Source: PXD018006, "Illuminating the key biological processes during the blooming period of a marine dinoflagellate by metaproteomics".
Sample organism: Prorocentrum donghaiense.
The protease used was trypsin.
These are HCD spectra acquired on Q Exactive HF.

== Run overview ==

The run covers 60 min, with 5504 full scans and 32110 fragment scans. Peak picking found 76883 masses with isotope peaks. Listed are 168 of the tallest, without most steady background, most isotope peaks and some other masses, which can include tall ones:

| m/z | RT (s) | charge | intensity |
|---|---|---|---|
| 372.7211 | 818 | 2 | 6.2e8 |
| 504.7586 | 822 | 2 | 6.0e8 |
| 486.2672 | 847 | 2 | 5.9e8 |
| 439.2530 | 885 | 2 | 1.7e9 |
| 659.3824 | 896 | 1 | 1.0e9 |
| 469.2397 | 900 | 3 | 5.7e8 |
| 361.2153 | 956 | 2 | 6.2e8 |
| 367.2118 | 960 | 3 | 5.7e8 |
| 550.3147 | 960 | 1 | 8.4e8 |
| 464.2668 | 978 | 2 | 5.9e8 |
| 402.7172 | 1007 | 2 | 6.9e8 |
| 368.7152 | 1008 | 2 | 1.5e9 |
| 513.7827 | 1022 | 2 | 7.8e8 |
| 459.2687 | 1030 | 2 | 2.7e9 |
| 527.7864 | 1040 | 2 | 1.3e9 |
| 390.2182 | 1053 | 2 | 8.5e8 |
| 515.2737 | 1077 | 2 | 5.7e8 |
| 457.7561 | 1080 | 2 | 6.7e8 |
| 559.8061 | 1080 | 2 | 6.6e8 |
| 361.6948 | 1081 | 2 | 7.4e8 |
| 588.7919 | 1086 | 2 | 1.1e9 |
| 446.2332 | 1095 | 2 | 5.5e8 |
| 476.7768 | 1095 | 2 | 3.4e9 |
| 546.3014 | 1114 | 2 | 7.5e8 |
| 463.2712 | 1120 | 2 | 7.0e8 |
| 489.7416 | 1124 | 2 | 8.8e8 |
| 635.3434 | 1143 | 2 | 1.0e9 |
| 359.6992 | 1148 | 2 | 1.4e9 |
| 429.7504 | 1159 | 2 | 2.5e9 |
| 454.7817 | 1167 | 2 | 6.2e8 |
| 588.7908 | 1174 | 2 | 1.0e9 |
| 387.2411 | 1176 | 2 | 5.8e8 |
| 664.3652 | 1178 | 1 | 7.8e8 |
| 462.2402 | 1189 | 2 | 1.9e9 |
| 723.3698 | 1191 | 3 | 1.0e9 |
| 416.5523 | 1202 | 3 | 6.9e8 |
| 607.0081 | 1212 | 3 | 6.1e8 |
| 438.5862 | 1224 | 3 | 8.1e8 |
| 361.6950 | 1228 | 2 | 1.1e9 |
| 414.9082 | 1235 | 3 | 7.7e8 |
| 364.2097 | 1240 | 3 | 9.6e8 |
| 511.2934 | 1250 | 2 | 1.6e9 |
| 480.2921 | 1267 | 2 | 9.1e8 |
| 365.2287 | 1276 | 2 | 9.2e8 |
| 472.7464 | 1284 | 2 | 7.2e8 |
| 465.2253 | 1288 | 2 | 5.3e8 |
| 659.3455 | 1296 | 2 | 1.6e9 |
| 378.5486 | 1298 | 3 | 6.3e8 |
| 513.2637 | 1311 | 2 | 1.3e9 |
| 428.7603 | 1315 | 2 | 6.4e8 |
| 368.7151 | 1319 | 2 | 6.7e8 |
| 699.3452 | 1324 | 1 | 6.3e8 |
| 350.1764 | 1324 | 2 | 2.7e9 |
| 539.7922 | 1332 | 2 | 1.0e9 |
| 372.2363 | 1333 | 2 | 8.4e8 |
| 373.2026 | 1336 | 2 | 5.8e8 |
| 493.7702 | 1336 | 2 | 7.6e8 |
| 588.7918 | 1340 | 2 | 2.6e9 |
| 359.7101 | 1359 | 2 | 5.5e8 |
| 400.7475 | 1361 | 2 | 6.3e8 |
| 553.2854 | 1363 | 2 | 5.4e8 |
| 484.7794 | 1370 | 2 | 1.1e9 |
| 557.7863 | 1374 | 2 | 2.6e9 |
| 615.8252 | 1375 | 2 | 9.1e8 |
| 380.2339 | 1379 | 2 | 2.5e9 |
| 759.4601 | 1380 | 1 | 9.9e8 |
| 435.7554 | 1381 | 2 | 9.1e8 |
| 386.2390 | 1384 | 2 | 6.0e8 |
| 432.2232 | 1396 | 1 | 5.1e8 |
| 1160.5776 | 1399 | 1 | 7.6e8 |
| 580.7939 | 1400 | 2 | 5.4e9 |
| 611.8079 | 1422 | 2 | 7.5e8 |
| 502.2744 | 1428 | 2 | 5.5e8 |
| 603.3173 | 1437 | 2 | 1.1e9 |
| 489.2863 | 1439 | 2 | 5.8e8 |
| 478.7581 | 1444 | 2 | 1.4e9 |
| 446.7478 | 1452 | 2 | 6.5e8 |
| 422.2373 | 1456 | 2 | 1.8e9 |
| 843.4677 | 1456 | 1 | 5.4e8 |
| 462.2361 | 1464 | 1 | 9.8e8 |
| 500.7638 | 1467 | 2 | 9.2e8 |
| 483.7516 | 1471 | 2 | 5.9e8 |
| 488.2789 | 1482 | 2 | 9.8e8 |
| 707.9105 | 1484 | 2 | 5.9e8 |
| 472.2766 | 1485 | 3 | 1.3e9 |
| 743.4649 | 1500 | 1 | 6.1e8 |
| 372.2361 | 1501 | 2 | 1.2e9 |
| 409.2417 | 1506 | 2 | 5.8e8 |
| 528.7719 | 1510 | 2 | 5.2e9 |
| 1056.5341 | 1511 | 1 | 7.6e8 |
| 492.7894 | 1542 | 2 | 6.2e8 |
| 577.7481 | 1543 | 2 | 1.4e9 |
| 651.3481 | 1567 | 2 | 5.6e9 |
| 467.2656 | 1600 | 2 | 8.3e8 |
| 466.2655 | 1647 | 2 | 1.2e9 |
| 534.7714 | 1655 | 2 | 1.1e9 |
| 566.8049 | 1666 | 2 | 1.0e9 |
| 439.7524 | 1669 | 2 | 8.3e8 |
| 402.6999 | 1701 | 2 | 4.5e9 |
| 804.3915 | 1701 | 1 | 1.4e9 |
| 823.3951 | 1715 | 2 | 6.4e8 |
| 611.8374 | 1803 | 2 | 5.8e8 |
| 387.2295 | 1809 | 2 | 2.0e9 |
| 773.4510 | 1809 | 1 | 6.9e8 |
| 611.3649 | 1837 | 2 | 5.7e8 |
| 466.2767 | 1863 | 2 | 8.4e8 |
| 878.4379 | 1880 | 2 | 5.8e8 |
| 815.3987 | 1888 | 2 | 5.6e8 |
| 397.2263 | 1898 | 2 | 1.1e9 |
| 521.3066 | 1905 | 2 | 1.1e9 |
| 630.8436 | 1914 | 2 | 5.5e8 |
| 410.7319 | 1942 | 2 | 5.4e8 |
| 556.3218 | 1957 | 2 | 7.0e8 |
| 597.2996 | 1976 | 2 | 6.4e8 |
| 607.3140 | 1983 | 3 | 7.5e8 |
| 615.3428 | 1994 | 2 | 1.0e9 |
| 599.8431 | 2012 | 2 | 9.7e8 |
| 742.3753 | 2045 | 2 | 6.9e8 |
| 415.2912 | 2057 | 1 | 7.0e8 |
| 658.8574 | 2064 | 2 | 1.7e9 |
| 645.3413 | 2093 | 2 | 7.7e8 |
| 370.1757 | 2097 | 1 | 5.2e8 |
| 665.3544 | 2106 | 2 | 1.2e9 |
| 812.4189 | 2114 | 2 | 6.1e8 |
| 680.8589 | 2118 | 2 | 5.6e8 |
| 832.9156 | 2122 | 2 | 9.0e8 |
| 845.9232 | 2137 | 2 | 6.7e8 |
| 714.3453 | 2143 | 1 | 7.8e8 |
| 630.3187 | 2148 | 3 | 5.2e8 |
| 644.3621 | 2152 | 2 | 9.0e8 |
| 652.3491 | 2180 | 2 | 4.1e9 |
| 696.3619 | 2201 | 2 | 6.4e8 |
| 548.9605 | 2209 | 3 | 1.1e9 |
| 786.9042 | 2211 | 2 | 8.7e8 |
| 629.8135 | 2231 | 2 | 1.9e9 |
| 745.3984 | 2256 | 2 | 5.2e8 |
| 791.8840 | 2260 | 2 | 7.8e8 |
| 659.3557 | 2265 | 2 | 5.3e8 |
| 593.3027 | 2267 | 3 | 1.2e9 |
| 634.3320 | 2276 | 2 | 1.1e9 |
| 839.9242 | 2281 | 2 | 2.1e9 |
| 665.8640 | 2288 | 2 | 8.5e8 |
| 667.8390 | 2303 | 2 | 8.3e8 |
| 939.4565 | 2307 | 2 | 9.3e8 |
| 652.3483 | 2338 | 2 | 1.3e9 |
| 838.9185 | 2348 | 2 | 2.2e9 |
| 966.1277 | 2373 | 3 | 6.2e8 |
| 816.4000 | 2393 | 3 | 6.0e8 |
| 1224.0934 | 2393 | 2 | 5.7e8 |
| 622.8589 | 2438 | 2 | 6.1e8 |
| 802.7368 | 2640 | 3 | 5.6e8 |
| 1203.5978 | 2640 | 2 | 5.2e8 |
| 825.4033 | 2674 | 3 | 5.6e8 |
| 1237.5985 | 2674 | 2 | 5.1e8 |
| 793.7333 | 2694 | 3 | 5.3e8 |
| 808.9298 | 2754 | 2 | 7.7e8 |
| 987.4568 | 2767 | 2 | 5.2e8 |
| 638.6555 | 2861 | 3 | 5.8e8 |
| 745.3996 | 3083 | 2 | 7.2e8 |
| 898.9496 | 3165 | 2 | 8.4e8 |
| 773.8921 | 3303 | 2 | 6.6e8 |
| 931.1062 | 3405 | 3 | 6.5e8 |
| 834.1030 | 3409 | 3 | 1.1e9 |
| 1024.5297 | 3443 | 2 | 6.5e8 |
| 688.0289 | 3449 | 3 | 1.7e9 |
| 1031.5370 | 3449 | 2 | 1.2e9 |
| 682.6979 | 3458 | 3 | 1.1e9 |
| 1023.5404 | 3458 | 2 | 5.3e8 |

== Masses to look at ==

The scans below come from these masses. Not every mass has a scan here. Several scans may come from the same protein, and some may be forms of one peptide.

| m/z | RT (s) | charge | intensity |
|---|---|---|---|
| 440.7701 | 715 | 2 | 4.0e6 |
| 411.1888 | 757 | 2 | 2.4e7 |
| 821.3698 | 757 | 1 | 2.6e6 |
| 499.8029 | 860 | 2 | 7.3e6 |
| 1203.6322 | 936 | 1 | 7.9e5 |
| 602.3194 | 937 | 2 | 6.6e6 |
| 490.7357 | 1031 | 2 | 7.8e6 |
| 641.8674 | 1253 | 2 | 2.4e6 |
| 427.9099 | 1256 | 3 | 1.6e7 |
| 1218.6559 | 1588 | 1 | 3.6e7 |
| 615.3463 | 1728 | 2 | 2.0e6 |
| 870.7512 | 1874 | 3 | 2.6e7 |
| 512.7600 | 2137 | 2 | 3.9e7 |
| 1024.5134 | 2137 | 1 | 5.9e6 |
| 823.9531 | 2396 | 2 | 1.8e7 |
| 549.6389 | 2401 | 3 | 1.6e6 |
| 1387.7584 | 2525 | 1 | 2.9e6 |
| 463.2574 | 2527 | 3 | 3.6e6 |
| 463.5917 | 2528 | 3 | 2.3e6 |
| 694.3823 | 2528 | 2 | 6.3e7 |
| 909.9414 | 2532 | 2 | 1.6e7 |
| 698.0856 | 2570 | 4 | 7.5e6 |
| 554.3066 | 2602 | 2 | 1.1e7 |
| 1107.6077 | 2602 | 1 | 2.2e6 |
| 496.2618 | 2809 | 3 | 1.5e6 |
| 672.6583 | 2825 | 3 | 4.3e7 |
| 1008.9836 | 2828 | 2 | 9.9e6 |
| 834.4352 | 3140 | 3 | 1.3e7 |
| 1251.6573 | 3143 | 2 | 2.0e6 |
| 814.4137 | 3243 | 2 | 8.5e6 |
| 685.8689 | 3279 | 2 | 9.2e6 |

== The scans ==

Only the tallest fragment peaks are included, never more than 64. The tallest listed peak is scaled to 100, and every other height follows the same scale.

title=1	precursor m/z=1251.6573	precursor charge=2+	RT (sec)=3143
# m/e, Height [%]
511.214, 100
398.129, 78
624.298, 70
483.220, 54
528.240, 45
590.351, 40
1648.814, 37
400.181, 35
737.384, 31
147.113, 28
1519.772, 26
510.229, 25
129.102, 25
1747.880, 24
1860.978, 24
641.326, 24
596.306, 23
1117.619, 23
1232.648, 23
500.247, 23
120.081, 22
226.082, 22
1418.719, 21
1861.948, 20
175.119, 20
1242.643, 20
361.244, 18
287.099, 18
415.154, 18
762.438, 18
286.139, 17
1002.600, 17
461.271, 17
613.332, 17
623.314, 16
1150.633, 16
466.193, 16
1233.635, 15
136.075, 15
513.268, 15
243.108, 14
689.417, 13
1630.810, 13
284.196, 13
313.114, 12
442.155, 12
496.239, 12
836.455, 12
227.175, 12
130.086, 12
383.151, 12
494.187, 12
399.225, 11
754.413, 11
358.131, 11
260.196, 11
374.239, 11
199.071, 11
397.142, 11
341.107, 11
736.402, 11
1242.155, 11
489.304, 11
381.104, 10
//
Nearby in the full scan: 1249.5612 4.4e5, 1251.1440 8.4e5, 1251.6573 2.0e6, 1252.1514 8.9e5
Assigned peaks: 129.102 -> y1-H2O | 130.086 -> y1-NH3 | 147.113 -> y1 | 226.082 -> b2-NH3 | 227.175 -> internal-LI | 243.108 -> b2 | 260.196 -> y2 | 284.196 -> internal-GLI | 286.139 -> internal-DGL | 287.099 -> internal-NDG | 341.107 -> b3-NH3 | 358.131 -> b3 | 361.244 -> y3 | 397.142 -> b4-H2O | 398.129 -> b4-NH3 | 399.225 -> internal-DGLI | 400.181 -> internal-NDGL | 415.154 -> b4 | 489.304 -> y4 | 500.247 -> a5 | 510.229 -> b5-H2O | 511.214 -> b5-NH3 | 528.240 -> b5 | 590.351 -> y5 | 613.332 -> a6 | 623.314 -> b6-H2O | 624.298 -> b6-NH3 | 641.326 -> b6 | 689.417 -> y6 | 736.402 -> b7-H2O | 737.384 -> b7-NH3 | 754.413 -> b7 | 836.455 -> b8-NH3 | 1002.600 -> y9 | 1117.619 -> y10 | 1232.648 -> y11 | 1242.155 -> precursor-H2O++ | 1242.643 -> precursor-NH3++ | 1418.719 -> y12 | 1519.772 -> y13 | 1630.810 -> y14-H2O | 1648.814 -> y14 | 1747.880 -> y15 | 1860.978 -> y16
Rank 1: QNDGLILVETWDDANKVTQTIK as its M+1 isotope 99%
From: Longin domain-containing protein (PCOR1329_LOCUS80241, A0ABN9XZE1, Prorocentrum cordatum)

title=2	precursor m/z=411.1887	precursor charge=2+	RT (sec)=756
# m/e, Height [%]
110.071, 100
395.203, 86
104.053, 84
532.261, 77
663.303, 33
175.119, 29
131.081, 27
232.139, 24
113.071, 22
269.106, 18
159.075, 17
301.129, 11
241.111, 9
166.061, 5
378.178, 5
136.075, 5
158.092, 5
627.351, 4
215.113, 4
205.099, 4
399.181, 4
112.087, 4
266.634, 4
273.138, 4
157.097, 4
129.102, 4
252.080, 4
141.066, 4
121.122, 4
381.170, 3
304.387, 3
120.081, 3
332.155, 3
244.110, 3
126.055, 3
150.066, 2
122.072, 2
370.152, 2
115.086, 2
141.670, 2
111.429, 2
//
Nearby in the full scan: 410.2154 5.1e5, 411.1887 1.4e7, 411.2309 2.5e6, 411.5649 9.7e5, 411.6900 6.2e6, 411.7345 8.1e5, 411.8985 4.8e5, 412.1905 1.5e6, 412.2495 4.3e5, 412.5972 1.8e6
Assigned peaks: 104.053 -> M immonium | 110.071 -> H immonium | 112.087 -> R-NH3 immonium | 131.081 -> a2 | 136.075 -> Y immonium | 141.066 -> b2-H2O | 158.092 -> y1-NH3 | 159.075 -> b2 | 175.119 -> y1 | 215.113 -> y2-NH3 | 232.139 -> y2 | 241.111 -> internal-MH-CO | 266.634 -> y4++ | 269.106 -> internal-MH | 301.129 -> internal-HY | 332.155 -> y5++ | 370.152 -> internal-TMH | 378.178 -> y3-NH3 | 395.203 -> y3 | 532.261 -> y4 | 663.303 -> y5
Rank 1: GTMHYGR 98%
From: HEAT repeat-containing protein 1 (PCOR1329_LOCUS39104, A0ABN9THF1, Prorocentrum cordatum)

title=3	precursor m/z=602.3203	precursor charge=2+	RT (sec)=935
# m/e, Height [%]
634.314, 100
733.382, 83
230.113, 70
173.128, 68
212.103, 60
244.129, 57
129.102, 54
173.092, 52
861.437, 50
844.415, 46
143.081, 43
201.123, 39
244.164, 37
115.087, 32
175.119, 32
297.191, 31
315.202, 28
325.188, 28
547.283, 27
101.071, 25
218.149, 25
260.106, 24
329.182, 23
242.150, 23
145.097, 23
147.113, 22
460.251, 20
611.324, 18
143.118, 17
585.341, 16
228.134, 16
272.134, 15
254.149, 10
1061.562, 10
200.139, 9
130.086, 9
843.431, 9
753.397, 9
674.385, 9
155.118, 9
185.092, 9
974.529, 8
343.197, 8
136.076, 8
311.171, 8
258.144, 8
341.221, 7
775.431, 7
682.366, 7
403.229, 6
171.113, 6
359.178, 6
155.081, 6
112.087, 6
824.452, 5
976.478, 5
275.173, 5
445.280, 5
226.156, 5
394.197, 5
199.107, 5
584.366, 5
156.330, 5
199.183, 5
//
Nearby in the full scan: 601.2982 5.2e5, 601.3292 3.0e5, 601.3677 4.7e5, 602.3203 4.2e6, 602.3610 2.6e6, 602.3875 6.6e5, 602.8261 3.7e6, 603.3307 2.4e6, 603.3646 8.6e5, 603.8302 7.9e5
Assigned peaks: 101.071 -> Q immonium | 115.087 -> a2 | 129.102 -> y1-H2O | 130.086 -> y1-NH3 | 143.081 -> b2 | 147.113 -> y1 | 200.139 -> y2-H2O | 201.123 -> y2-NH3 | 212.103 -> b3-H2O | 218.149 -> y2 | 228.134 -> internal-QV | 230.113 -> b3 | 242.150 -> internal-IQ | 315.202 -> a4 | 325.188 -> b4-H2O | 329.182 -> y3-NH3 | 341.221 -> internal-IQV | 343.197 -> b4 | 403.229 -> y4 | 460.251 -> y5 | 547.283 -> y6 | 634.314 -> y7 | 733.382 -> y8 | 843.431 -> y9-H2O | 844.415 -> y9-NH3 | 861.437 -> y9 | 974.529 -> y10 | 1061.562 -> y11
Rank 1: AASIQVSSGGQAK 99%
From: Cyclic nucleotide-binding domain-containing protein (PCOR1329_LOCUS44844, A0ABN9U3D4, Prorocentrum cordatum)

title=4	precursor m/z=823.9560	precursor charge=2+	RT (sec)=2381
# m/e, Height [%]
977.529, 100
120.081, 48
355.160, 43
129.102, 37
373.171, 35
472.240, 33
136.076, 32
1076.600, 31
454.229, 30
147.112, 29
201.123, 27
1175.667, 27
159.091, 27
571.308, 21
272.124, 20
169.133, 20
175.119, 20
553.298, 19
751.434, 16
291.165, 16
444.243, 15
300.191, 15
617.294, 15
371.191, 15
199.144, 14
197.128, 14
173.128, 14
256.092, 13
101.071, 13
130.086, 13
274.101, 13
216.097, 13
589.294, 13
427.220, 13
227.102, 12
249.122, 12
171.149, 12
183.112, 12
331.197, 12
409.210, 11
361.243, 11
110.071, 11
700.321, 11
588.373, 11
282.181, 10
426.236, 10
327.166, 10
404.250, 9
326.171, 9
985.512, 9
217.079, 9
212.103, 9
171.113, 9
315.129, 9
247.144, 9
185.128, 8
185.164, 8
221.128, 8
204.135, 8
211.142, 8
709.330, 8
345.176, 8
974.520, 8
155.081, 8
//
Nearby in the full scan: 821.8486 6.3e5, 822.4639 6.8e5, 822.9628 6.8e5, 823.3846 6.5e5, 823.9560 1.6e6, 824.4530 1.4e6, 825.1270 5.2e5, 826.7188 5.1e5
Assigned peaks: 129.102 -> a2 | 130.086 -> y1-NH3 | 136.076 -> Y immonium | 147.112 -> y1 | 169.133 -> internal-VP-CO | 171.113 -> internal-GI | 171.149 -> internal-VV-CO | 173.128 -> internal-TV-CO | 183.112 -> internal-TV-H2O | 197.128 -> internal-VP | 199.144 -> internal-VV | 201.123 -> internal-TV | 217.079 -> internal-DT | 227.102 -> internal-PE | 256.092 -> internal-GDT-H2O | 272.124 -> b3 | 274.101 -> internal-GDT | 282.181 -> internal-TVV-H2O | 300.191 -> internal-TVV | 326.171 -> internal-VPE | 345.176 -> a4 | 355.160 -> b4-H2O | 361.243 -> y3 | 373.171 -> b4 | 444.243 -> a5 | 454.229 -> b5-H2O | 472.240 -> b5 | 553.298 -> b6-H2O | 571.308 -> b6 | 588.373 -> y6 | 617.294 -> internal-PEYGGI | 751.434 -> y7 | 977.529 -> y9 | 1076.600 -> y10 | 1175.667 -> y11
Rank 1: VGDTVVVPEYGGITLK 99%
From: Uncharacterized protein (PCOR1329_LOCUS55780, A0ABN9V9B7, Prorocentrum cordatum)

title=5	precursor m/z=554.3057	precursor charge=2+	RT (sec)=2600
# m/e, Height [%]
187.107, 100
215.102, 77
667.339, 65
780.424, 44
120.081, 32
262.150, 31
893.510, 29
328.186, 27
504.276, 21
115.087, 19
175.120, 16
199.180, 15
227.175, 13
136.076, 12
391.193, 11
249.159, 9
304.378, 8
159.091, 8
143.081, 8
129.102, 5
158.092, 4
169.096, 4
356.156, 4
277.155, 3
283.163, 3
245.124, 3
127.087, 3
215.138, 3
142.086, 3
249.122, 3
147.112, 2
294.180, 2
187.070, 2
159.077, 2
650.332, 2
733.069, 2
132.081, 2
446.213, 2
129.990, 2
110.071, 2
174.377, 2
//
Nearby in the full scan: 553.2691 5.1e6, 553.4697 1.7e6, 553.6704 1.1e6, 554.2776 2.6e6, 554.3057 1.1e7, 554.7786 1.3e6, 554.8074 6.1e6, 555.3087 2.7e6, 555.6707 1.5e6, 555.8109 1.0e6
Assigned peaks: 136.076 -> Y immonium | 158.092 -> y1-NH3 | 175.120 -> y1 | 187.107 -> a2 | 199.180 -> internal-LL-CO | 215.102 -> b2 | 227.175 -> internal-LL | 245.124 -> y2-NH3 | 249.159 -> internal-LY-CO | 262.150 -> y2 | 277.155 -> internal-LY | 328.186 -> b3 | 391.193 -> y3 | 504.276 -> y4 | 667.339 -> y5 | 780.424 -> y6 | 893.510 -> y7
Rank 1: DVLLYLESR 99%
From: Nop domain-containing protein (PCOR1329_LOCUS63086, A0ABN9W513, Prorocentrum cordatum)

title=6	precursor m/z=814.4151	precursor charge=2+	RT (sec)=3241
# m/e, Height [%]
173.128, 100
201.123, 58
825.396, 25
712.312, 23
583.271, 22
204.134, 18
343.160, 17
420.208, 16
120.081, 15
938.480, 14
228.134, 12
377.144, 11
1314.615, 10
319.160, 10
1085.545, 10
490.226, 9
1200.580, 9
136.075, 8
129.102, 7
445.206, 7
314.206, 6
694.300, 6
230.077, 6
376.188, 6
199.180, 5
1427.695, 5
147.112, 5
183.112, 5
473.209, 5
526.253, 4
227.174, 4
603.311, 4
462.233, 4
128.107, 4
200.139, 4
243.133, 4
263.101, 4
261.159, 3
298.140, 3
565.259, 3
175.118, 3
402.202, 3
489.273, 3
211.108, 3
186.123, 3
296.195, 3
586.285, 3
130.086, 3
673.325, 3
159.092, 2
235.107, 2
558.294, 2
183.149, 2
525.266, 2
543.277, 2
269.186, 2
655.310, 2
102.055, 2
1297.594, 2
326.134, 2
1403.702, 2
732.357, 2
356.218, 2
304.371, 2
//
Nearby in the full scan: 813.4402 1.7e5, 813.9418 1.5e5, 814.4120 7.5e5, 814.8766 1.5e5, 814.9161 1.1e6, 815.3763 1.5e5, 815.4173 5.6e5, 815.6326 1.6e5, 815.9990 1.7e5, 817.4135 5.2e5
Assigned peaks: 102.055 -> E immonium | 120.081 -> F immonium | 129.102 -> y1-H2O | 130.086 -> y1-NH3 | 136.075 -> Y immonium | 147.112 -> y1 | 173.128 -> a2 | 183.112 -> b2-H2O | 186.123 -> y2-H2O | 199.180 -> internal-IL-CO | 200.139 -> internal-LN-CO | 201.123 -> b2 | 204.134 -> y2 | 227.174 -> internal-IL | 228.134 -> internal-LN | 230.077 -> internal-ND | 235.107 -> internal-DF-CO | 243.133 -> internal-IE | 261.159 -> internal-FL | 263.101 -> internal-DF | 296.195 -> b3-H2O | 314.206 -> b3 | 319.160 -> y3 | 343.160 -> internal-LND | 356.218 -> internal-LIE | 376.188 -> internal-DFL | 377.144 -> internal-NDF | 402.202 -> y4-H2O | 420.208 -> y4 | 489.273 -> internal-DFLI | 490.226 -> internal-LNDF | 525.266 -> b5-H2O | 526.253 -> b5-NH3 | 543.277 -> b5 | 565.259 -> y5-H2O | 583.271 -> y5 | 694.300 -> y6-H2O | 712.312 -> y6 | 825.396 -> y7 | 938.480 -> y8 | 1085.545 -> y9 | 1200.580 -> y10 | 1297.594 -> y11-NH3 | 1314.615 -> y11 | 1427.695 -> y12
Rank 1: SILNDFLIEYTDGK 99%
From: Dynamin stalk domain-containing protein (PCOR1329_LOCUS18075, A0ABN9R7S4, Prorocentrum cordatum)

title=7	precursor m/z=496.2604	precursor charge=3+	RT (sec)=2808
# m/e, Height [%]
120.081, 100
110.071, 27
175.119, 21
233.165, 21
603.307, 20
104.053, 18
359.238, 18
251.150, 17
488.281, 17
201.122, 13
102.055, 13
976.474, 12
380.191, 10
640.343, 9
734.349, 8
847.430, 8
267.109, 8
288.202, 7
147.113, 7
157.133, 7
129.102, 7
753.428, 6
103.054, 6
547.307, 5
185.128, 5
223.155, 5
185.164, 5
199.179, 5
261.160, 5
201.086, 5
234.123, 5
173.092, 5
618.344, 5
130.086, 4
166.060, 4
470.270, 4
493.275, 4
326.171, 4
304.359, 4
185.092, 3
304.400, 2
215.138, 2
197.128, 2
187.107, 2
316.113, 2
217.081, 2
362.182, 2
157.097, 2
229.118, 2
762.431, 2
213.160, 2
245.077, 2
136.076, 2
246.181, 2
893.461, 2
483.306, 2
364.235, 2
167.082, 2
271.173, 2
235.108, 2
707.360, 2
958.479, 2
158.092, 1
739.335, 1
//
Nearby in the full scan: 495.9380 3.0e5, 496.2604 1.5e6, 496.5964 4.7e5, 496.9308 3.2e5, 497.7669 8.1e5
Assigned peaks: 102.055 -> E immonium | 104.053 -> M immonium | 110.071 -> H immonium | 120.081 -> F immonium | 157.133 -> internal-AI-CO | 158.092 -> y1-NH3 | 173.092 -> internal-EA-CO | 175.119 -> y1 | 185.128 -> internal-AI | 201.086 -> internal-EA | 217.081 -> internal-DE-CO | 223.155 -> internal-LH-CO | 233.165 -> a2 | 245.077 -> internal-DE | 251.150 -> internal-LH | 261.160 -> b2 | 267.109 -> internal-HE | 271.173 -> y2-NH3 | 288.202 -> y2 | 316.113 -> internal-DEA | 359.238 -> y3 | 362.182 -> internal-LHE-H2O | 364.235 -> internal-LLH | 380.191 -> internal-LHE | 470.270 -> y4-H2O | 488.281 -> y4 | 493.275 -> internal-LLHE | 603.307 -> y5 | 640.343 -> b5 | 734.349 -> y6 | 753.428 -> b6 | 847.430 -> y7 | 976.474 -> y8
Rank 1: FLLHELMDEAIR 99%
From: EF-hand domain-containing protein (PCOR1329_LOCUS7427, A0ABN9Q086, Prorocentrum cordatum)

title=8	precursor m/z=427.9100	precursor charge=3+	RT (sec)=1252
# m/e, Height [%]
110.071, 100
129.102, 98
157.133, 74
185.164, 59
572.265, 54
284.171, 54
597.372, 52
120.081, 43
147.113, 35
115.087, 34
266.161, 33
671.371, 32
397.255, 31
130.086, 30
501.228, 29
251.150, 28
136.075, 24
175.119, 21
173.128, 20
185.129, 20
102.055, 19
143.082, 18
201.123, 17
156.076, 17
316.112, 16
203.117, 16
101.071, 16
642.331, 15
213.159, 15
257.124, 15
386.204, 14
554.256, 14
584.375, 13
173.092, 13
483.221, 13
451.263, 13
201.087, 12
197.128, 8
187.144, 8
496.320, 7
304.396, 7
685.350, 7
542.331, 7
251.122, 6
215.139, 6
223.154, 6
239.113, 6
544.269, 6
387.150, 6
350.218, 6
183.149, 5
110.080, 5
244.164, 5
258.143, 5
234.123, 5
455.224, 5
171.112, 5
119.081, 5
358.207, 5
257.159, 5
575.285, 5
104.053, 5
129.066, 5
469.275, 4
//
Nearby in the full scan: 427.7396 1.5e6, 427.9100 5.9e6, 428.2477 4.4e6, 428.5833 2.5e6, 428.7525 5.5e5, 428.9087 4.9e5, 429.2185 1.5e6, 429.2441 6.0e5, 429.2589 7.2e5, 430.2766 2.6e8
Assigned peaks: 102.055 -> E immonium | 110.071 -> H immonium | 120.081 -> b3-H2O++ | 129.102 -> y1-H2O | 130.086 -> y1-NH3 | 147.113 -> y1 | 251.122 -> b5++ | 257.159 -> b3 | 266.161 -> y2-H2O | 284.171 -> y2 | 316.112 -> internal-AED | 350.218 -> internal-VLH | 358.207 -> a4 | 386.204 -> b4 | 387.150 -> internal-AEDA | 397.255 -> y3 | 451.263 -> internal-TVLH | 483.221 -> b5-H2O | 496.320 -> y4 | 501.228 -> b5 | 544.269 -> a6 | 554.256 -> b6-H2O | 572.265 -> b6 | 597.372 -> y5 | 685.350 -> b7
Rank 1: KGAEDAITVLHK 99%
From: RRM domain-containing protein (PCOR1329_LOCUS81872, A0ABN9Y2A3, Prorocentrum cordatum)

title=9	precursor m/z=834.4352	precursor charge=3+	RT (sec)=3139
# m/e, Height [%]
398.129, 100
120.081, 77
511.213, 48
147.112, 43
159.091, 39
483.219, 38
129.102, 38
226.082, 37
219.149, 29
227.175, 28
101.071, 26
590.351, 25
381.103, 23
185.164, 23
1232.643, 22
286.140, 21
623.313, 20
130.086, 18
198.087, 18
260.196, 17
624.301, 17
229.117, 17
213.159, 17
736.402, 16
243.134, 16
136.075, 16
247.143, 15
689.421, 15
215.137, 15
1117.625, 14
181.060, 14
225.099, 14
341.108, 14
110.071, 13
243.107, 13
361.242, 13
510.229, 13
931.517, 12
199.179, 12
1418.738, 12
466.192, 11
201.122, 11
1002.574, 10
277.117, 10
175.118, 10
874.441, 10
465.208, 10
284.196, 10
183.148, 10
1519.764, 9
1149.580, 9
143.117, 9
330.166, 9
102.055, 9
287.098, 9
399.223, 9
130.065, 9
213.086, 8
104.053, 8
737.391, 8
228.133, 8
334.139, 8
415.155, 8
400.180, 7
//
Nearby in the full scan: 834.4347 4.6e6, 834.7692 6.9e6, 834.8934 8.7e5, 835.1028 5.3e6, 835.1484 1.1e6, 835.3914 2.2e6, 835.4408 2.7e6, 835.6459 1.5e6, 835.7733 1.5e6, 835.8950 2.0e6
Assigned peaks: 101.071 -> a1 | 102.055 -> E immonium | 129.102 -> y1-H2O | 130.086 -> y1-NH3 | 147.112 -> y1 | 159.091 -> W immonium | 185.164 -> internal-LV-CO | 199.179 -> internal-LI-CO | 201.122 -> internal-VT | 213.159 -> internal-LV | 215.137 -> internal-TI | 225.099 -> b2-H2O | 226.082 -> b2-NH3 | 227.175 -> internal-LI | 229.117 -> internal-VE | 243.107 -> b2 | 260.196 -> y2 | 284.196 -> internal-GLI | 286.140 -> internal-DGL | 287.098 -> internal-NDG | 330.166 -> internal-VET | 341.108 -> b3-NH3 | 361.242 -> y3 | 398.129 -> b4-NH3 | 399.223 -> internal-DGLI | 400.180 -> internal-NDGL | 415.155 -> b4 | 510.229 -> b5-H2O | 511.213 -> b5-NH3 | 590.351 -> y5 | 623.313 -> b6-H2O | 624.301 -> b6-NH3 | 689.421 -> y6 | 736.402 -> b7-H2O | 737.391 -> b7-NH3 | 874.441 -> y15++ | 1117.625 -> y10 | 1232.643 -> y11 | 1418.738 -> y12 | 1519.764 -> y13
Rank 1: QNDGLILVETWDDANKVTQTIK 99%
From: Longin domain-containing protein (PCOR1329_LOCUS80241, A0ABN9XZE1, Prorocentrum cordatum)

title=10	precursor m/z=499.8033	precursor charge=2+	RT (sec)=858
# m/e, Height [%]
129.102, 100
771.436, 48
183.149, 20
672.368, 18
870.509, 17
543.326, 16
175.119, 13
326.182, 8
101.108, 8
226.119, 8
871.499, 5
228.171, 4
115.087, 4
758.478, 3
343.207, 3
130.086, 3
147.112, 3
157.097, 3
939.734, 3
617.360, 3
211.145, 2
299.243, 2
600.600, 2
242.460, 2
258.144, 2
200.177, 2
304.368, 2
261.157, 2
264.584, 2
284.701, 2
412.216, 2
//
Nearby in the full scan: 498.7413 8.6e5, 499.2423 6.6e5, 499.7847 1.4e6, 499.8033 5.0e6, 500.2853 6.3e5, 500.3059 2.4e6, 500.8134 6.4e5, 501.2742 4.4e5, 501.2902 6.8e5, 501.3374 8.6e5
Assigned peaks: 101.108 -> a1 | 175.119 -> y1 | 200.177 -> a2 | 211.145 -> b2-NH3 | 228.171 -> b2 | 299.243 -> a3 | 326.182 -> y3-NH3 | 343.207 -> y3 | 543.326 -> y5 | 672.368 -> y6 | 771.436 -> y7 | 870.509 -> y8
Rank 1: KVVEVTPAR 99%
From: RRM domain-containing protein (PCOR1329_LOCUS30819, A0ABN9SME9, Prorocentrum cordatum)

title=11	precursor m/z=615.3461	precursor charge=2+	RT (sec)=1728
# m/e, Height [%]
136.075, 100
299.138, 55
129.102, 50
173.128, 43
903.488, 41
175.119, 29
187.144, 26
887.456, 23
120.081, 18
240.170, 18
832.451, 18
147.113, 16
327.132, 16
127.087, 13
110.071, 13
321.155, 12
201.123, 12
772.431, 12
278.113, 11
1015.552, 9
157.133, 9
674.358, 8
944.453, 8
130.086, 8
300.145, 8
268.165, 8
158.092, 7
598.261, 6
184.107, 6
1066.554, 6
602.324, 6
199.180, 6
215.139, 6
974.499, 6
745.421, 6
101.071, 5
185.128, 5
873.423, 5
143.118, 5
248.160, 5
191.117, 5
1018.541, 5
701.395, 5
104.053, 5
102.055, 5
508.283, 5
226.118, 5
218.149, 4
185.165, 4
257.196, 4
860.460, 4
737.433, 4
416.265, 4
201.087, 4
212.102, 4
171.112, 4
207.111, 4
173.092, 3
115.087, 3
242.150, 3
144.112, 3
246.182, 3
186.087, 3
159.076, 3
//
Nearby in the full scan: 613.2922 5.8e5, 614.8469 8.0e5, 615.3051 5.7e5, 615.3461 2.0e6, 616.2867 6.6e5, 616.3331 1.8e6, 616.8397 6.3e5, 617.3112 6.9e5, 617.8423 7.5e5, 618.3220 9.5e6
Assigned peaks: 102.055 -> E immonium | 158.092 -> y1-NH3 | 175.119 -> y1 | 187.144 -> a2 | 215.139 -> b2 | 508.283 -> y9++ | 602.324 -> y5 | 701.395 -> y6 | 772.431 -> y7 | 887.456 -> y8 | 1015.552 -> y9
Rank 1: TLKDAVNEALR 99%
From: Tryptophan synthase (PCOR1329_LOCUS27605, A0ABN9S913, Prorocentrum cordatum)

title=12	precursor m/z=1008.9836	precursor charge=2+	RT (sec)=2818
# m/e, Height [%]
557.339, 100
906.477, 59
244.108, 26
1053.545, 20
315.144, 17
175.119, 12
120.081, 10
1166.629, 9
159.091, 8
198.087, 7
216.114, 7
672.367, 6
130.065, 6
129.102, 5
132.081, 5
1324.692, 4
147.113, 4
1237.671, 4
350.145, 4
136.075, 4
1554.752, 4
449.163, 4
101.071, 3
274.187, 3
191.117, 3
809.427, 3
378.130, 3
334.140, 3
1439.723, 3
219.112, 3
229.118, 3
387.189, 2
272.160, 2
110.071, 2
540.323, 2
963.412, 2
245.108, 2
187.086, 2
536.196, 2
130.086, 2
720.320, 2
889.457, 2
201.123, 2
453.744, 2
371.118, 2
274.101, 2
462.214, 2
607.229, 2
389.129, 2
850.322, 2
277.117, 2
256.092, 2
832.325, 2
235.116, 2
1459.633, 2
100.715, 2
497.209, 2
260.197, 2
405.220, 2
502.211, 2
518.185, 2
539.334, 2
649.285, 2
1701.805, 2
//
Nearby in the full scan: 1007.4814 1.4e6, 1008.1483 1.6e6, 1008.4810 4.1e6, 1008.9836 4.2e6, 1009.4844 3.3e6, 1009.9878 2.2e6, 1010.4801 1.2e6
Assigned peaks: 110.071 -> H immonium | 120.081 -> F immonium | 159.091 -> W immonium | 175.119 -> y1 | 191.117 -> internal-AF-CO | 216.114 -> a2 | 219.112 -> internal-AF | 244.108 -> b2 | 256.092 -> internal-DSA-H2O | 272.160 -> internal-SAL | 274.101 -> internal-DSA | 274.187 -> y2 | 315.144 -> b3 | 334.140 -> internal-AFD | 350.145 -> internal-PHD | 378.130 -> internal-FDD | 387.189 -> internal-DSAL | 389.129 -> internal-DDSA | 449.163 -> internal-AFDD | 462.214 -> b4 | 497.209 -> internal-FPHD | 539.334 -> y5-H2O | 557.339 -> y5 | 672.367 -> y6 | 809.427 -> y7 | 832.325 -> b8-H2O | 889.457 -> y8-NH3 | 906.477 -> y8 | 963.412 -> b9 | 1053.545 -> y9 | 1166.629 -> y10 | 1237.671 -> y11 | 1324.692 -> y12 | 1439.723 -> y13 | 1459.633 -> b13 | 1554.752 -> y14 | 1701.805 -> y15
Rank 1: GWAFDDSALFPHDPSVVR as its M+1 isotope 99%
From: SH3 domain-containing protein (PCOR1329_LOCUS36500, A0ABN9T8P0, Prorocentrum cordatum)

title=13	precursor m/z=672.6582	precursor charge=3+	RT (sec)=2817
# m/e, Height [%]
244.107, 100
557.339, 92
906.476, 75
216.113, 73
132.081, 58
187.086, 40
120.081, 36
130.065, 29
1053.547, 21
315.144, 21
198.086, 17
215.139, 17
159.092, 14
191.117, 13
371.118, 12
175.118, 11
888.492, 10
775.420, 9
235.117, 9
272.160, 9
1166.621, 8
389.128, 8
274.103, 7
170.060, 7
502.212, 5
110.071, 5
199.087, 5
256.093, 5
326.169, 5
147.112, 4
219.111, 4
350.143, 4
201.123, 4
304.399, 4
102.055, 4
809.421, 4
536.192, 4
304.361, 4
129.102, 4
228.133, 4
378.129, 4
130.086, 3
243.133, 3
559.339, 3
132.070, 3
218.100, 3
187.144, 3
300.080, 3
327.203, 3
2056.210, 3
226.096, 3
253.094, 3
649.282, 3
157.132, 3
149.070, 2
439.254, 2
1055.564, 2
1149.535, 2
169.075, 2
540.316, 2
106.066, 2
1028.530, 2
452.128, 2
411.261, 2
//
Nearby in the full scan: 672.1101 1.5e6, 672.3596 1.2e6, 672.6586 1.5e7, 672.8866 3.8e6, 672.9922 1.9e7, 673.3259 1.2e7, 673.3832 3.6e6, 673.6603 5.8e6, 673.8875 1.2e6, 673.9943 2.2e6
Assigned peaks: 110.071 -> H immonium | 120.081 -> F immonium | 159.092 -> W immonium | 175.118 -> y1 | 191.117 -> internal-AF-CO | 216.113 -> a2 | 219.111 -> internal-AF | 226.096 -> b2-H2O | 235.117 -> internal-PH | 244.107 -> b2 | 253.094 -> internal-HD | 256.093 -> internal-DSA-H2O | 272.160 -> internal-SAL | 274.103 -> internal-DSA | 315.144 -> b3 | 350.143 -> internal-PHD | 378.129 -> internal-FDD | 389.128 -> internal-DDSA | 540.316 -> y5-NH3 | 557.339 -> y5 | 809.421 -> y7 | 906.476 -> y8 | 1053.547 -> y9 | 1166.621 -> y10
Rank 1: GWAFDDSALFPHDPSVVR 90%
From: SH3 domain-containing protein (PCOR1329_LOCUS36500, A0ABN9T8P0, Prorocentrum cordatum)

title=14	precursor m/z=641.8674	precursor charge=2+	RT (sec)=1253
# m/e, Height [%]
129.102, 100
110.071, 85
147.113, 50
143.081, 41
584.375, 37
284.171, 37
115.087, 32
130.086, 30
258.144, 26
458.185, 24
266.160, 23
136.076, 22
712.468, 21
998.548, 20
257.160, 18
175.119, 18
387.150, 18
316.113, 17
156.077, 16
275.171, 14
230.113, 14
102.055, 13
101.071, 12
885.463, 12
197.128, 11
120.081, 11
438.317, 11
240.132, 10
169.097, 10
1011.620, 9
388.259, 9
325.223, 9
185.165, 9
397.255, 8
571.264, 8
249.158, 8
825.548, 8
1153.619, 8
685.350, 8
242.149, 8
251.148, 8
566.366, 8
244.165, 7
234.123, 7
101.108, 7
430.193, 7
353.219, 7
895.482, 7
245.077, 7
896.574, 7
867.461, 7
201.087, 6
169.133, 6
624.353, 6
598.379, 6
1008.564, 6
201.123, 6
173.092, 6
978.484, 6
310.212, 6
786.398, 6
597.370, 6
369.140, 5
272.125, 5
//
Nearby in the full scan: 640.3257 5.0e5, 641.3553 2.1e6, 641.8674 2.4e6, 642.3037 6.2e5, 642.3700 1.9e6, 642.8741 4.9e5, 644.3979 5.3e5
Assigned peaks: 101.108 -> a1 | 102.055 -> E immonium | 110.071 -> H immonium | 129.102 -> y1-H2O | 130.086 -> y1-NH3 | 147.113 -> y1 | 169.097 -> b2-NH3 | 240.132 -> b3-NH3 | 257.160 -> b3 | 266.160 -> y2-H2O | 284.171 -> y2 | 316.113 -> internal-AED | 387.150 -> internal-AEDA | 397.255 -> y3 | 597.370 -> y5 | 685.350 -> b7 | 786.398 -> b8 | 867.461 -> b9-H2O | 885.463 -> b9 | 998.548 -> b10 | 1153.619 -> y11
Rank 1: KGAEDAITVLHK as its M+1 isotope 99%
From: RRM domain-containing protein (PCOR1329_LOCUS81872, A0ABN9Y2A3, Prorocentrum cordatum)

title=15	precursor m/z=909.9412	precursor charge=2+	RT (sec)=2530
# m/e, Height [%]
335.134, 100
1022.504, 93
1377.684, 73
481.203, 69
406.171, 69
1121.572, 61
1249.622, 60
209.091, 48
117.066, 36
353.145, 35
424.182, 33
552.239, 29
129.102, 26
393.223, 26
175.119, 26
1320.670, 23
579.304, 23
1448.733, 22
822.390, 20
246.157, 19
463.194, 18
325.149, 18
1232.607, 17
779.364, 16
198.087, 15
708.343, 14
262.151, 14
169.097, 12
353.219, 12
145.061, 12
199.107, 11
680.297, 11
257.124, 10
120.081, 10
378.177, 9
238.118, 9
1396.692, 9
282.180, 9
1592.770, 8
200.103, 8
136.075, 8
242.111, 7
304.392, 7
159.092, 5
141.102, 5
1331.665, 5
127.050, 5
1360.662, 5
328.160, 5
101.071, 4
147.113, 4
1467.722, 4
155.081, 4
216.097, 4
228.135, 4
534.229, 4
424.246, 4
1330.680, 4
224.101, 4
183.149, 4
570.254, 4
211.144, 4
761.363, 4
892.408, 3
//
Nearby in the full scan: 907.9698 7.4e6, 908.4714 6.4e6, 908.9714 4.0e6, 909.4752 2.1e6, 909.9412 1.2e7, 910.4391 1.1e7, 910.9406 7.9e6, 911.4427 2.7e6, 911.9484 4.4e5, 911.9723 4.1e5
Assigned peaks: none made
Rank 1: unknown

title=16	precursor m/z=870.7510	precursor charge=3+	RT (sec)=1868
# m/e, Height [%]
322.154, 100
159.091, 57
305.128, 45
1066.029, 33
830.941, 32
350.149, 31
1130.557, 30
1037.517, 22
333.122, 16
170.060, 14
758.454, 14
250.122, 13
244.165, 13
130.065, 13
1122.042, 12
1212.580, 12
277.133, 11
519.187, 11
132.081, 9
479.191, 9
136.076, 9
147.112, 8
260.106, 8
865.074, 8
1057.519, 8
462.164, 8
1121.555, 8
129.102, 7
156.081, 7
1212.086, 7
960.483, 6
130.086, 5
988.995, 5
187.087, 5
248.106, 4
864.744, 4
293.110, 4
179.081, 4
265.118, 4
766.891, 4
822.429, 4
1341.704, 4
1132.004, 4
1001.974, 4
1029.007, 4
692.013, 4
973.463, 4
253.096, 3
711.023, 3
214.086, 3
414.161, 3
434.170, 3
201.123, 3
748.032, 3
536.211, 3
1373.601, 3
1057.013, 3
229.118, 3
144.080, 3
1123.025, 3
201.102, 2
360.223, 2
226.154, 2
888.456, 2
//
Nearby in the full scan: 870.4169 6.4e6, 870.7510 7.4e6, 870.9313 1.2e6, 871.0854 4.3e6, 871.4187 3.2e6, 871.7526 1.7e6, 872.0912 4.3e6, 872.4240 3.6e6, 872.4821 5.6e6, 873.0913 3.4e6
Assigned peaks: 129.102 -> y1-H2O | 130.086 -> y1-NH3 | 136.076 -> Y immonium | 147.112 -> y1 | 159.091 -> W immonium | 201.123 -> internal-TV | 265.118 -> internal-YE-CO | 293.110 -> internal-YE | 322.154 -> a2 | 350.149 -> b2 | 360.223 -> y3 | 414.161 -> internal-PGGSD | 479.191 -> b3 | 536.211 -> b4 | 711.023 -> y20+++ | 758.454 -> y6 | 822.429 -> y14-NH3++ | 830.941 -> y14++ | 864.744 -> precursor-NH3+++ | 865.074 -> precursor-NH3+++ 13C | 888.456 -> y15++ | 960.483 -> y17++ | 988.995 -> y18++ | 1029.007 -> y19-NH3++ | 1037.517 -> y19++ | 1057.013 -> y20-H2O++ | 1057.519 -> y20-NH3++ | 1066.029 -> y20++ | 1121.555 -> y21-H2O++ | 1122.042 -> y21-NH3++ | 1130.557 -> y21++ | 1212.086 -> y22++ | 1212.580 -> y22++ 13C | 1341.704 -> y12
Rank 1: WYEGPGGSDYRPGNTVDRLENVK as its M+1 isotope 99%
From: HEAT repeat-containing protein 1 (PCOR1329_LOCUS39104, A0ABN9THF1, Prorocentrum cordatum)

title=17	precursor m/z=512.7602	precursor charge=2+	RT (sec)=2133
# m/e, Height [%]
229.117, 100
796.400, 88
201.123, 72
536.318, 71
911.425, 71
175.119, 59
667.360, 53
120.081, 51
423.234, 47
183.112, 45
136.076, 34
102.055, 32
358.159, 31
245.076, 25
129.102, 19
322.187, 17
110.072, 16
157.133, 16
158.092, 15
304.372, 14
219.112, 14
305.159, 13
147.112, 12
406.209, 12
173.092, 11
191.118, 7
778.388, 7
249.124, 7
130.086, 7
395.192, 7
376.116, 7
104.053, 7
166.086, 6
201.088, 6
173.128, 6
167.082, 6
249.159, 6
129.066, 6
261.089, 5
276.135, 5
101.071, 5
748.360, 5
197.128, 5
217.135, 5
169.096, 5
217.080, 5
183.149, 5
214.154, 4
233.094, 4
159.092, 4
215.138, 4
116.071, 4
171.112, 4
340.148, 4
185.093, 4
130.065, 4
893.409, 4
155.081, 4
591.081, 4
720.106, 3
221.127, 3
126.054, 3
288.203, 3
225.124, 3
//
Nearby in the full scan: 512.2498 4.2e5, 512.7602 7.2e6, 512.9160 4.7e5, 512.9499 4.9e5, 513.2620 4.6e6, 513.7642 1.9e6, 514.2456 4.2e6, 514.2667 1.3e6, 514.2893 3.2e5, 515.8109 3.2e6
Assigned peaks: 102.055 -> E immonium | 104.053 -> M immonium | 120.081 -> F immonium | 158.092 -> y1-NH3 | 175.119 -> y1 | 197.128 -> internal-LT-H2O | 201.123 -> a2 | 215.138 -> internal-LT | 217.080 -> internal-DE-CO | 221.127 -> internal-TF-CO | 229.117 -> b2 | 233.094 -> internal-EM-CO | 245.076 -> internal-DE | 249.124 -> internal-TF | 261.089 -> internal-EM | 305.159 -> y2-NH3 | 322.187 -> y2 | 340.148 -> b3-H2O | 358.159 -> b3 | 376.116 -> internal-DEM | 406.209 -> y3-NH3 | 423.234 -> y3 | 536.318 -> y4 | 667.360 -> y5 | 778.388 -> y6-H2O | 796.400 -> y6 | 893.409 -> y7-H2O | 911.425 -> y7
Rank 1: LDEMLTFR 99%
From: EF-hand domain-containing protein (PCOR1329_LOCUS7427, A0ABN9Q086, Prorocentrum cordatum)

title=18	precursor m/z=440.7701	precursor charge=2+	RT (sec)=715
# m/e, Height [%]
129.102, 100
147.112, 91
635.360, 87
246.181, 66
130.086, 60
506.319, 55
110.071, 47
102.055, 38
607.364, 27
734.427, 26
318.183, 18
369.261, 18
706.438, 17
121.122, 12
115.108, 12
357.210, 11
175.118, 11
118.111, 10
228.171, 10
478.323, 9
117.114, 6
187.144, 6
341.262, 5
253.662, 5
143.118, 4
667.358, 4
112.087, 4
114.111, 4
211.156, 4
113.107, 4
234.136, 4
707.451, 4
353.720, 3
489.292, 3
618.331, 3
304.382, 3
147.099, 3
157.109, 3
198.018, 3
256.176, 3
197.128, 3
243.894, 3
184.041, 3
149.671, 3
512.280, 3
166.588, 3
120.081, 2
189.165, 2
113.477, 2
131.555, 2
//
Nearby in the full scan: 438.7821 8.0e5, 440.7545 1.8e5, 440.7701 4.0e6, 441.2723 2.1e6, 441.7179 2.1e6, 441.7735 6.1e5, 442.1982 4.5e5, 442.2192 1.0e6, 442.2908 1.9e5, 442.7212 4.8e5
Assigned peaks: 102.055 -> E immonium | 110.071 -> H immonium | 112.087 -> R-NH3 immonium | 129.102 -> y1-H2O | 130.086 -> y1-NH3 | 147.112 -> y1 | 228.171 -> y2-H2O | 246.181 -> y2 | 253.662 -> b4++ | 256.176 -> b2 | 318.183 -> b5++ | 341.262 -> a3 | 357.210 -> y3-H2O | 369.261 -> b3 | 478.323 -> a4 | 489.292 -> b4-NH3 | 506.319 -> b4 | 512.280 -> y4 | 607.364 -> a5 | 618.331 -> b5-NH3 | 635.360 -> b5 | 706.438 -> a6 | 734.427 -> b6
Rank 1: RVLHEVK 80%
From: Uncharacterized protein (PCOR1329_LOCUS2640, A0ABN9PFY8, Prorocentrum cordatum), if the peptide is right

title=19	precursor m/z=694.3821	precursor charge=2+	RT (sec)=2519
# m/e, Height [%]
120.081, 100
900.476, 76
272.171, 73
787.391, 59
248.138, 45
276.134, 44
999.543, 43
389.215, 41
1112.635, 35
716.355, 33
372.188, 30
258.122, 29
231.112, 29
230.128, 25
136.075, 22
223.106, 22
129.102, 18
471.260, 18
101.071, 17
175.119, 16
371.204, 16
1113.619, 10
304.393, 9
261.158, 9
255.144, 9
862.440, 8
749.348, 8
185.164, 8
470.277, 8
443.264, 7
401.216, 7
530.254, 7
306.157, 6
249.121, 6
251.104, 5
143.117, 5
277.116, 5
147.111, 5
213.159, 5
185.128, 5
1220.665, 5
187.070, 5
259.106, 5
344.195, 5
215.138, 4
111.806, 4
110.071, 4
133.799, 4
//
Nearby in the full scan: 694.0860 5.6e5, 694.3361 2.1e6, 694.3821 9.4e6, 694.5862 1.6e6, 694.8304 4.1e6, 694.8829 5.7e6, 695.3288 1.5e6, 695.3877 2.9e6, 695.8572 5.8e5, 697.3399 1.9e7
Assigned peaks: 101.071 -> a1 | 120.081 -> F immonium | 175.119 -> y1 | 185.128 -> internal-LA | 185.164 -> internal-LV-CO | 213.159 -> internal-LV | 248.138 -> a2 | 255.144 -> y2-NH3 | 258.122 -> b2-H2O | 259.106 -> b2-NH3 | 261.158 -> internal-FL | 272.171 -> y2 | 276.134 -> b2 | 371.204 -> b3-H2O | 372.188 -> b3-NH3 | 389.215 -> b3 | 401.216 -> y3 | 470.277 -> b4-H2O | 471.260 -> b4-NH3 | 530.254 -> y4 | 716.355 -> y6 | 787.391 -> y7 | 900.476 -> y8 | 999.543 -> y9 | 1112.635 -> y10
Rank 1: QFLVLASVEEPR 99%
From: Uncharacterized protein (PCOR1329_LOCUS1933, A0ABN9PCZ0, Prorocentrum cordatum)

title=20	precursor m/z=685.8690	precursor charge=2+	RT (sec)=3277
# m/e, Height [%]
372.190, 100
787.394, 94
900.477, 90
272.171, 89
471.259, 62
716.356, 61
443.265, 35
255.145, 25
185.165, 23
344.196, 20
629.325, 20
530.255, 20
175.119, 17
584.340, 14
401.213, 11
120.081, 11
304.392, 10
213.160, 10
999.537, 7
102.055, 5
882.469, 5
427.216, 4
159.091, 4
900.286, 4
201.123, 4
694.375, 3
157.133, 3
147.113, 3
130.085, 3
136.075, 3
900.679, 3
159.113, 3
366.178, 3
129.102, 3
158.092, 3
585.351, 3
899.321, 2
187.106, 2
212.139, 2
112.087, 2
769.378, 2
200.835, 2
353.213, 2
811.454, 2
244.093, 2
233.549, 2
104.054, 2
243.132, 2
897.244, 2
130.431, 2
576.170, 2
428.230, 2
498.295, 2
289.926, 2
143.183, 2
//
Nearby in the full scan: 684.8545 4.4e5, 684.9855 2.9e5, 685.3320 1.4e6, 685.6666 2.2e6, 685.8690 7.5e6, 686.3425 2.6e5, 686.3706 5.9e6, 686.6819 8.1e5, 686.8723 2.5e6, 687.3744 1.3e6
Compared with scan 19, the neutral mass is about 17.03 Da lighter. The peaks in common include scan 19's y1, y2, y3, y4, y6, y7, y8 and y9. Shifted by that mass: scan 19's b3 to 372.190.
Assigned peaks: 102.055 -> E immonium | 112.087 -> R-NH3 immonium | 120.081 -> F immonium | 158.092 -> y1-NH3 | 159.113 -> internal-SV-CO | 175.119 -> y1 | 185.165 -> internal-LV-CO | 187.106 -> internal-SV | 213.160 -> internal-LV | 255.145 -> y2-NH3 | 272.171 -> y2 | 344.196 -> a3 | 372.190 -> b3 | 401.213 -> y3 | 443.265 -> a4 | 471.259 -> b4 | 530.255 -> y4 | 584.340 -> b5 | 629.325 -> y5 | 716.356 -> y6 | 769.378 -> y7-H2O | 787.394 -> y7 | 882.469 -> y8-H2O | 900.477 -> y8 | 999.537 -> y9
Rank 1: [Gln->pyro-Glu]-QFLVLASVEEPR 99%
From: Uncharacterized protein (PCOR1329_LOCUS1933, A0ABN9PCZ0, Prorocentrum cordatum)

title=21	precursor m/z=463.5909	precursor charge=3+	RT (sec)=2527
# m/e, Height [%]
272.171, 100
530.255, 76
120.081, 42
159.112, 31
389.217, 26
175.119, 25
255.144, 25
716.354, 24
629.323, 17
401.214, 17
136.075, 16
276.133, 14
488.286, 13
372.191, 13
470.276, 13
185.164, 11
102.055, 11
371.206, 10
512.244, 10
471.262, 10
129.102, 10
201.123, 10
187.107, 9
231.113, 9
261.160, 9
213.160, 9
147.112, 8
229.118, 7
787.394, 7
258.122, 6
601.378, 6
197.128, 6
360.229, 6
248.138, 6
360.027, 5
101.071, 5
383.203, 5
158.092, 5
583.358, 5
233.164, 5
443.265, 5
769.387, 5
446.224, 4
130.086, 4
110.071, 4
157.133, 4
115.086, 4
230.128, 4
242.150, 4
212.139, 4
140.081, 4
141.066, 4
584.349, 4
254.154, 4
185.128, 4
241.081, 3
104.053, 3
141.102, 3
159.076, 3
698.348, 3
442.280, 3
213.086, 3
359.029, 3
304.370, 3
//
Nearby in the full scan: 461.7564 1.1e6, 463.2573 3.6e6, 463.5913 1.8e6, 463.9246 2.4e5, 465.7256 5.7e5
Assigned peaks: 101.071 -> a1 | 102.055 -> E immonium | 120.081 -> F immonium | 141.066 -> internal-AS-H2O | 157.133 -> internal-LA-CO | 158.092 -> y1-NH3 | 159.076 -> internal-AS | 159.112 -> internal-SV-CO | 175.119 -> y1 | 185.128 -> internal-LA | 185.164 -> internal-LV-CO | 187.107 -> internal-SV | 201.123 -> internal-VE-CO | 213.160 -> internal-LV | 229.118 -> internal-VE | 233.164 -> internal-FL-CO | 248.138 -> a2 | 255.144 -> y2-NH3 | 258.122 -> b2-H2O | 261.160 -> internal-FL | 272.171 -> y2 | 276.133 -> b2 | 360.229 -> internal-FLV | 371.206 -> b3-H2O | 372.191 -> b3-NH3 | 383.203 -> y3-H2O | 389.217 -> b3 | 401.214 -> y3 | 470.276 -> b4-H2O | 471.262 -> b4-NH3 | 488.286 -> b4 | 512.244 -> y4-H2O | 530.255 -> y4 | 583.358 -> b5-H2O | 584.349 -> b5-NH3 | 629.323 -> y5 | 698.348 -> y6-H2O | 716.354 -> y6 | 769.387 -> y7-H2O | 787.394 -> y7
Rank 1: QFLVLASVEEPR as its M+1 isotope 99%
From: Uncharacterized protein (PCOR1329_LOCUS1933, A0ABN9PCZ0, Prorocentrum cordatum)

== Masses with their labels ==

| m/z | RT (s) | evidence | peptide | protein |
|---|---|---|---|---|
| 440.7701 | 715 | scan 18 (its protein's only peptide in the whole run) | RVLHEVK (uncertain) | Uncharacterized protein (A0ABN9PFY8), if the peptide is right (rests on one peptide) |
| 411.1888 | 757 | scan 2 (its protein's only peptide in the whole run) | GTMHYGR | HEAT repeat-containing protein 1 (A0ABN9THF1) (rests on one peptide) |
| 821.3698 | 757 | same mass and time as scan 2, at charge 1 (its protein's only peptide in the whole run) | GTMHYGR | HEAT repeat-containing protein 1 (A0ABN9THF1) (rests on one peptide) |
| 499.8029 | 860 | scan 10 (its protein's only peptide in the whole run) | KVVEVTPAR | RRM domain-containing protein (A0ABN9SME9) (rests on one peptide) |
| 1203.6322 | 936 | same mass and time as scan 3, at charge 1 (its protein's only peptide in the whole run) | AASIQVSSGGQAK | Cyclic nucleotide-binding domain-containing protein (A0ABN9U3D4) (rests on one peptide) |
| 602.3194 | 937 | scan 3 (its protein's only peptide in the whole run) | AASIQVSSGGQAK | Cyclic nucleotide-binding domain-containing protein (A0ABN9U3D4) (rests on one peptide) |
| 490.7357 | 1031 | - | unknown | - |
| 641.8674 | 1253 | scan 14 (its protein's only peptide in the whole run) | KGAEDAITVLHK as its M+1 isotope | RRM domain-containing protein (A0ABN9Y2A3) (rests on one peptide) |
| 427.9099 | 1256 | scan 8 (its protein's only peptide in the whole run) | KGAEDAITVLHK | RRM domain-containing protein (A0ABN9Y2A3) (rests on one peptide) |
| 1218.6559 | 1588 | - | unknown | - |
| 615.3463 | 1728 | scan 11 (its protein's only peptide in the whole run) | TLKDAVNEALR | Tryptophan synthase (A0ABN9S913) (rests on one peptide) |
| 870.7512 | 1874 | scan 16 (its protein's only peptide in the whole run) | WYEGPGGSDYRPGNTVDRLENVK as its M+1 isotope | HEAT repeat-containing protein 1 (A0ABN9THF1) (rests on one peptide) |
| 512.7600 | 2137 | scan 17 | LDEMLTFR | EF-hand domain-containing protein (A0ABN9Q086) |
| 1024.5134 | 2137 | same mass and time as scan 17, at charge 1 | LDEMLTFR | EF-hand domain-containing protein (A0ABN9Q086) |
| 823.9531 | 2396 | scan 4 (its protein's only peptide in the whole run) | VGDTVVVPEYGGITLK | Uncharacterized protein (A0ABN9V9B7) (rests on one peptide) |
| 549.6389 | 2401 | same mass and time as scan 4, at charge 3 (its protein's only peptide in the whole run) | VGDTVVVPEYGGITLK | Uncharacterized protein (A0ABN9V9B7) (rests on one peptide) |
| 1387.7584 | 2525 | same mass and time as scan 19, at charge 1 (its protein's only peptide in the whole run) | QFLVLASVEEPR | Uncharacterized protein (A0ABN9PCZ0) (rests on one peptide) |
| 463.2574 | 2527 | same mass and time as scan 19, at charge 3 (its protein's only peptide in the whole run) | QFLVLASVEEPR | Uncharacterized protein (A0ABN9PCZ0) (rests on one peptide) |
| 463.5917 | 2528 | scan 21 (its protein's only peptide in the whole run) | QFLVLASVEEPR as its M+1 isotope | Uncharacterized protein (A0ABN9PCZ0) (rests on one peptide) |
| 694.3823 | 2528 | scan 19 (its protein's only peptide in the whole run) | QFLVLASVEEPR | Uncharacterized protein (A0ABN9PCZ0) (rests on one peptide) |
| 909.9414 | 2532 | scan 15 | unknown | - |
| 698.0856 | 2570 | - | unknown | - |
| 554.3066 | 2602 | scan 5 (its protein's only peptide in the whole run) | DVLLYLESR | Nop domain-containing protein (A0ABN9W513) (rests on one peptide) |
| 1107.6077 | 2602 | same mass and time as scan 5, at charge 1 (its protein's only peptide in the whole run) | DVLLYLESR | Nop domain-containing protein (A0ABN9W513) (rests on one peptide) |
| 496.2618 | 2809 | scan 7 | FLLHELMDEAIR | EF-hand domain-containing protein (A0ABN9Q086) |
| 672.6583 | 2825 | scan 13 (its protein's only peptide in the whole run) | GWAFDDSALFPHDPSVVR | SH3 domain-containing protein (A0ABN9T8P0) (rests on one peptide) |
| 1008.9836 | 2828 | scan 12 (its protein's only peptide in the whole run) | GWAFDDSALFPHDPSVVR as its M+1 isotope | SH3 domain-containing protein (A0ABN9T8P0) (rests on one peptide) |
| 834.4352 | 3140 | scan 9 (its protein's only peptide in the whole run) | QNDGLILVETWDDANKVTQTIK | Longin domain-containing protein (A0ABN9XZE1) (rests on one peptide) |
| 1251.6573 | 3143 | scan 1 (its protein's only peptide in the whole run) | QNDGLILVETWDDANKVTQTIK as its M+1 isotope | Longin domain-containing protein (A0ABN9XZE1) (rests on one peptide) |
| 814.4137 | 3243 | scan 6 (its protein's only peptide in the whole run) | SILNDFLIEYTDGK | Dynamin stalk domain-containing protein (A0ABN9R7S4) (rests on one peptide) |
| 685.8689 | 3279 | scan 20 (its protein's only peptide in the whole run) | [Gln->pyro-Glu]-QFLVLASVEEPR | Uncharacterized protein (A0ABN9PCZ0) (rests on one peptide) |

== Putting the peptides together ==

- Scans 2 and 16: 2 peptides of HEAT repeat-containing protein 1 (PCOR1329_LOCUS39104, A0ABN9THF1, Prorocentrum cordatum). These scans cover residues 2920-2949 of its 4731 residues.
- Scans 7 and 17: 2 peptides of EF-hand domain-containing protein (PCOR1329_LOCUS7427, A0ABN9Q086, Prorocentrum cordatum). These scans cover residues 235-246 and 619-626 of its 912 residues.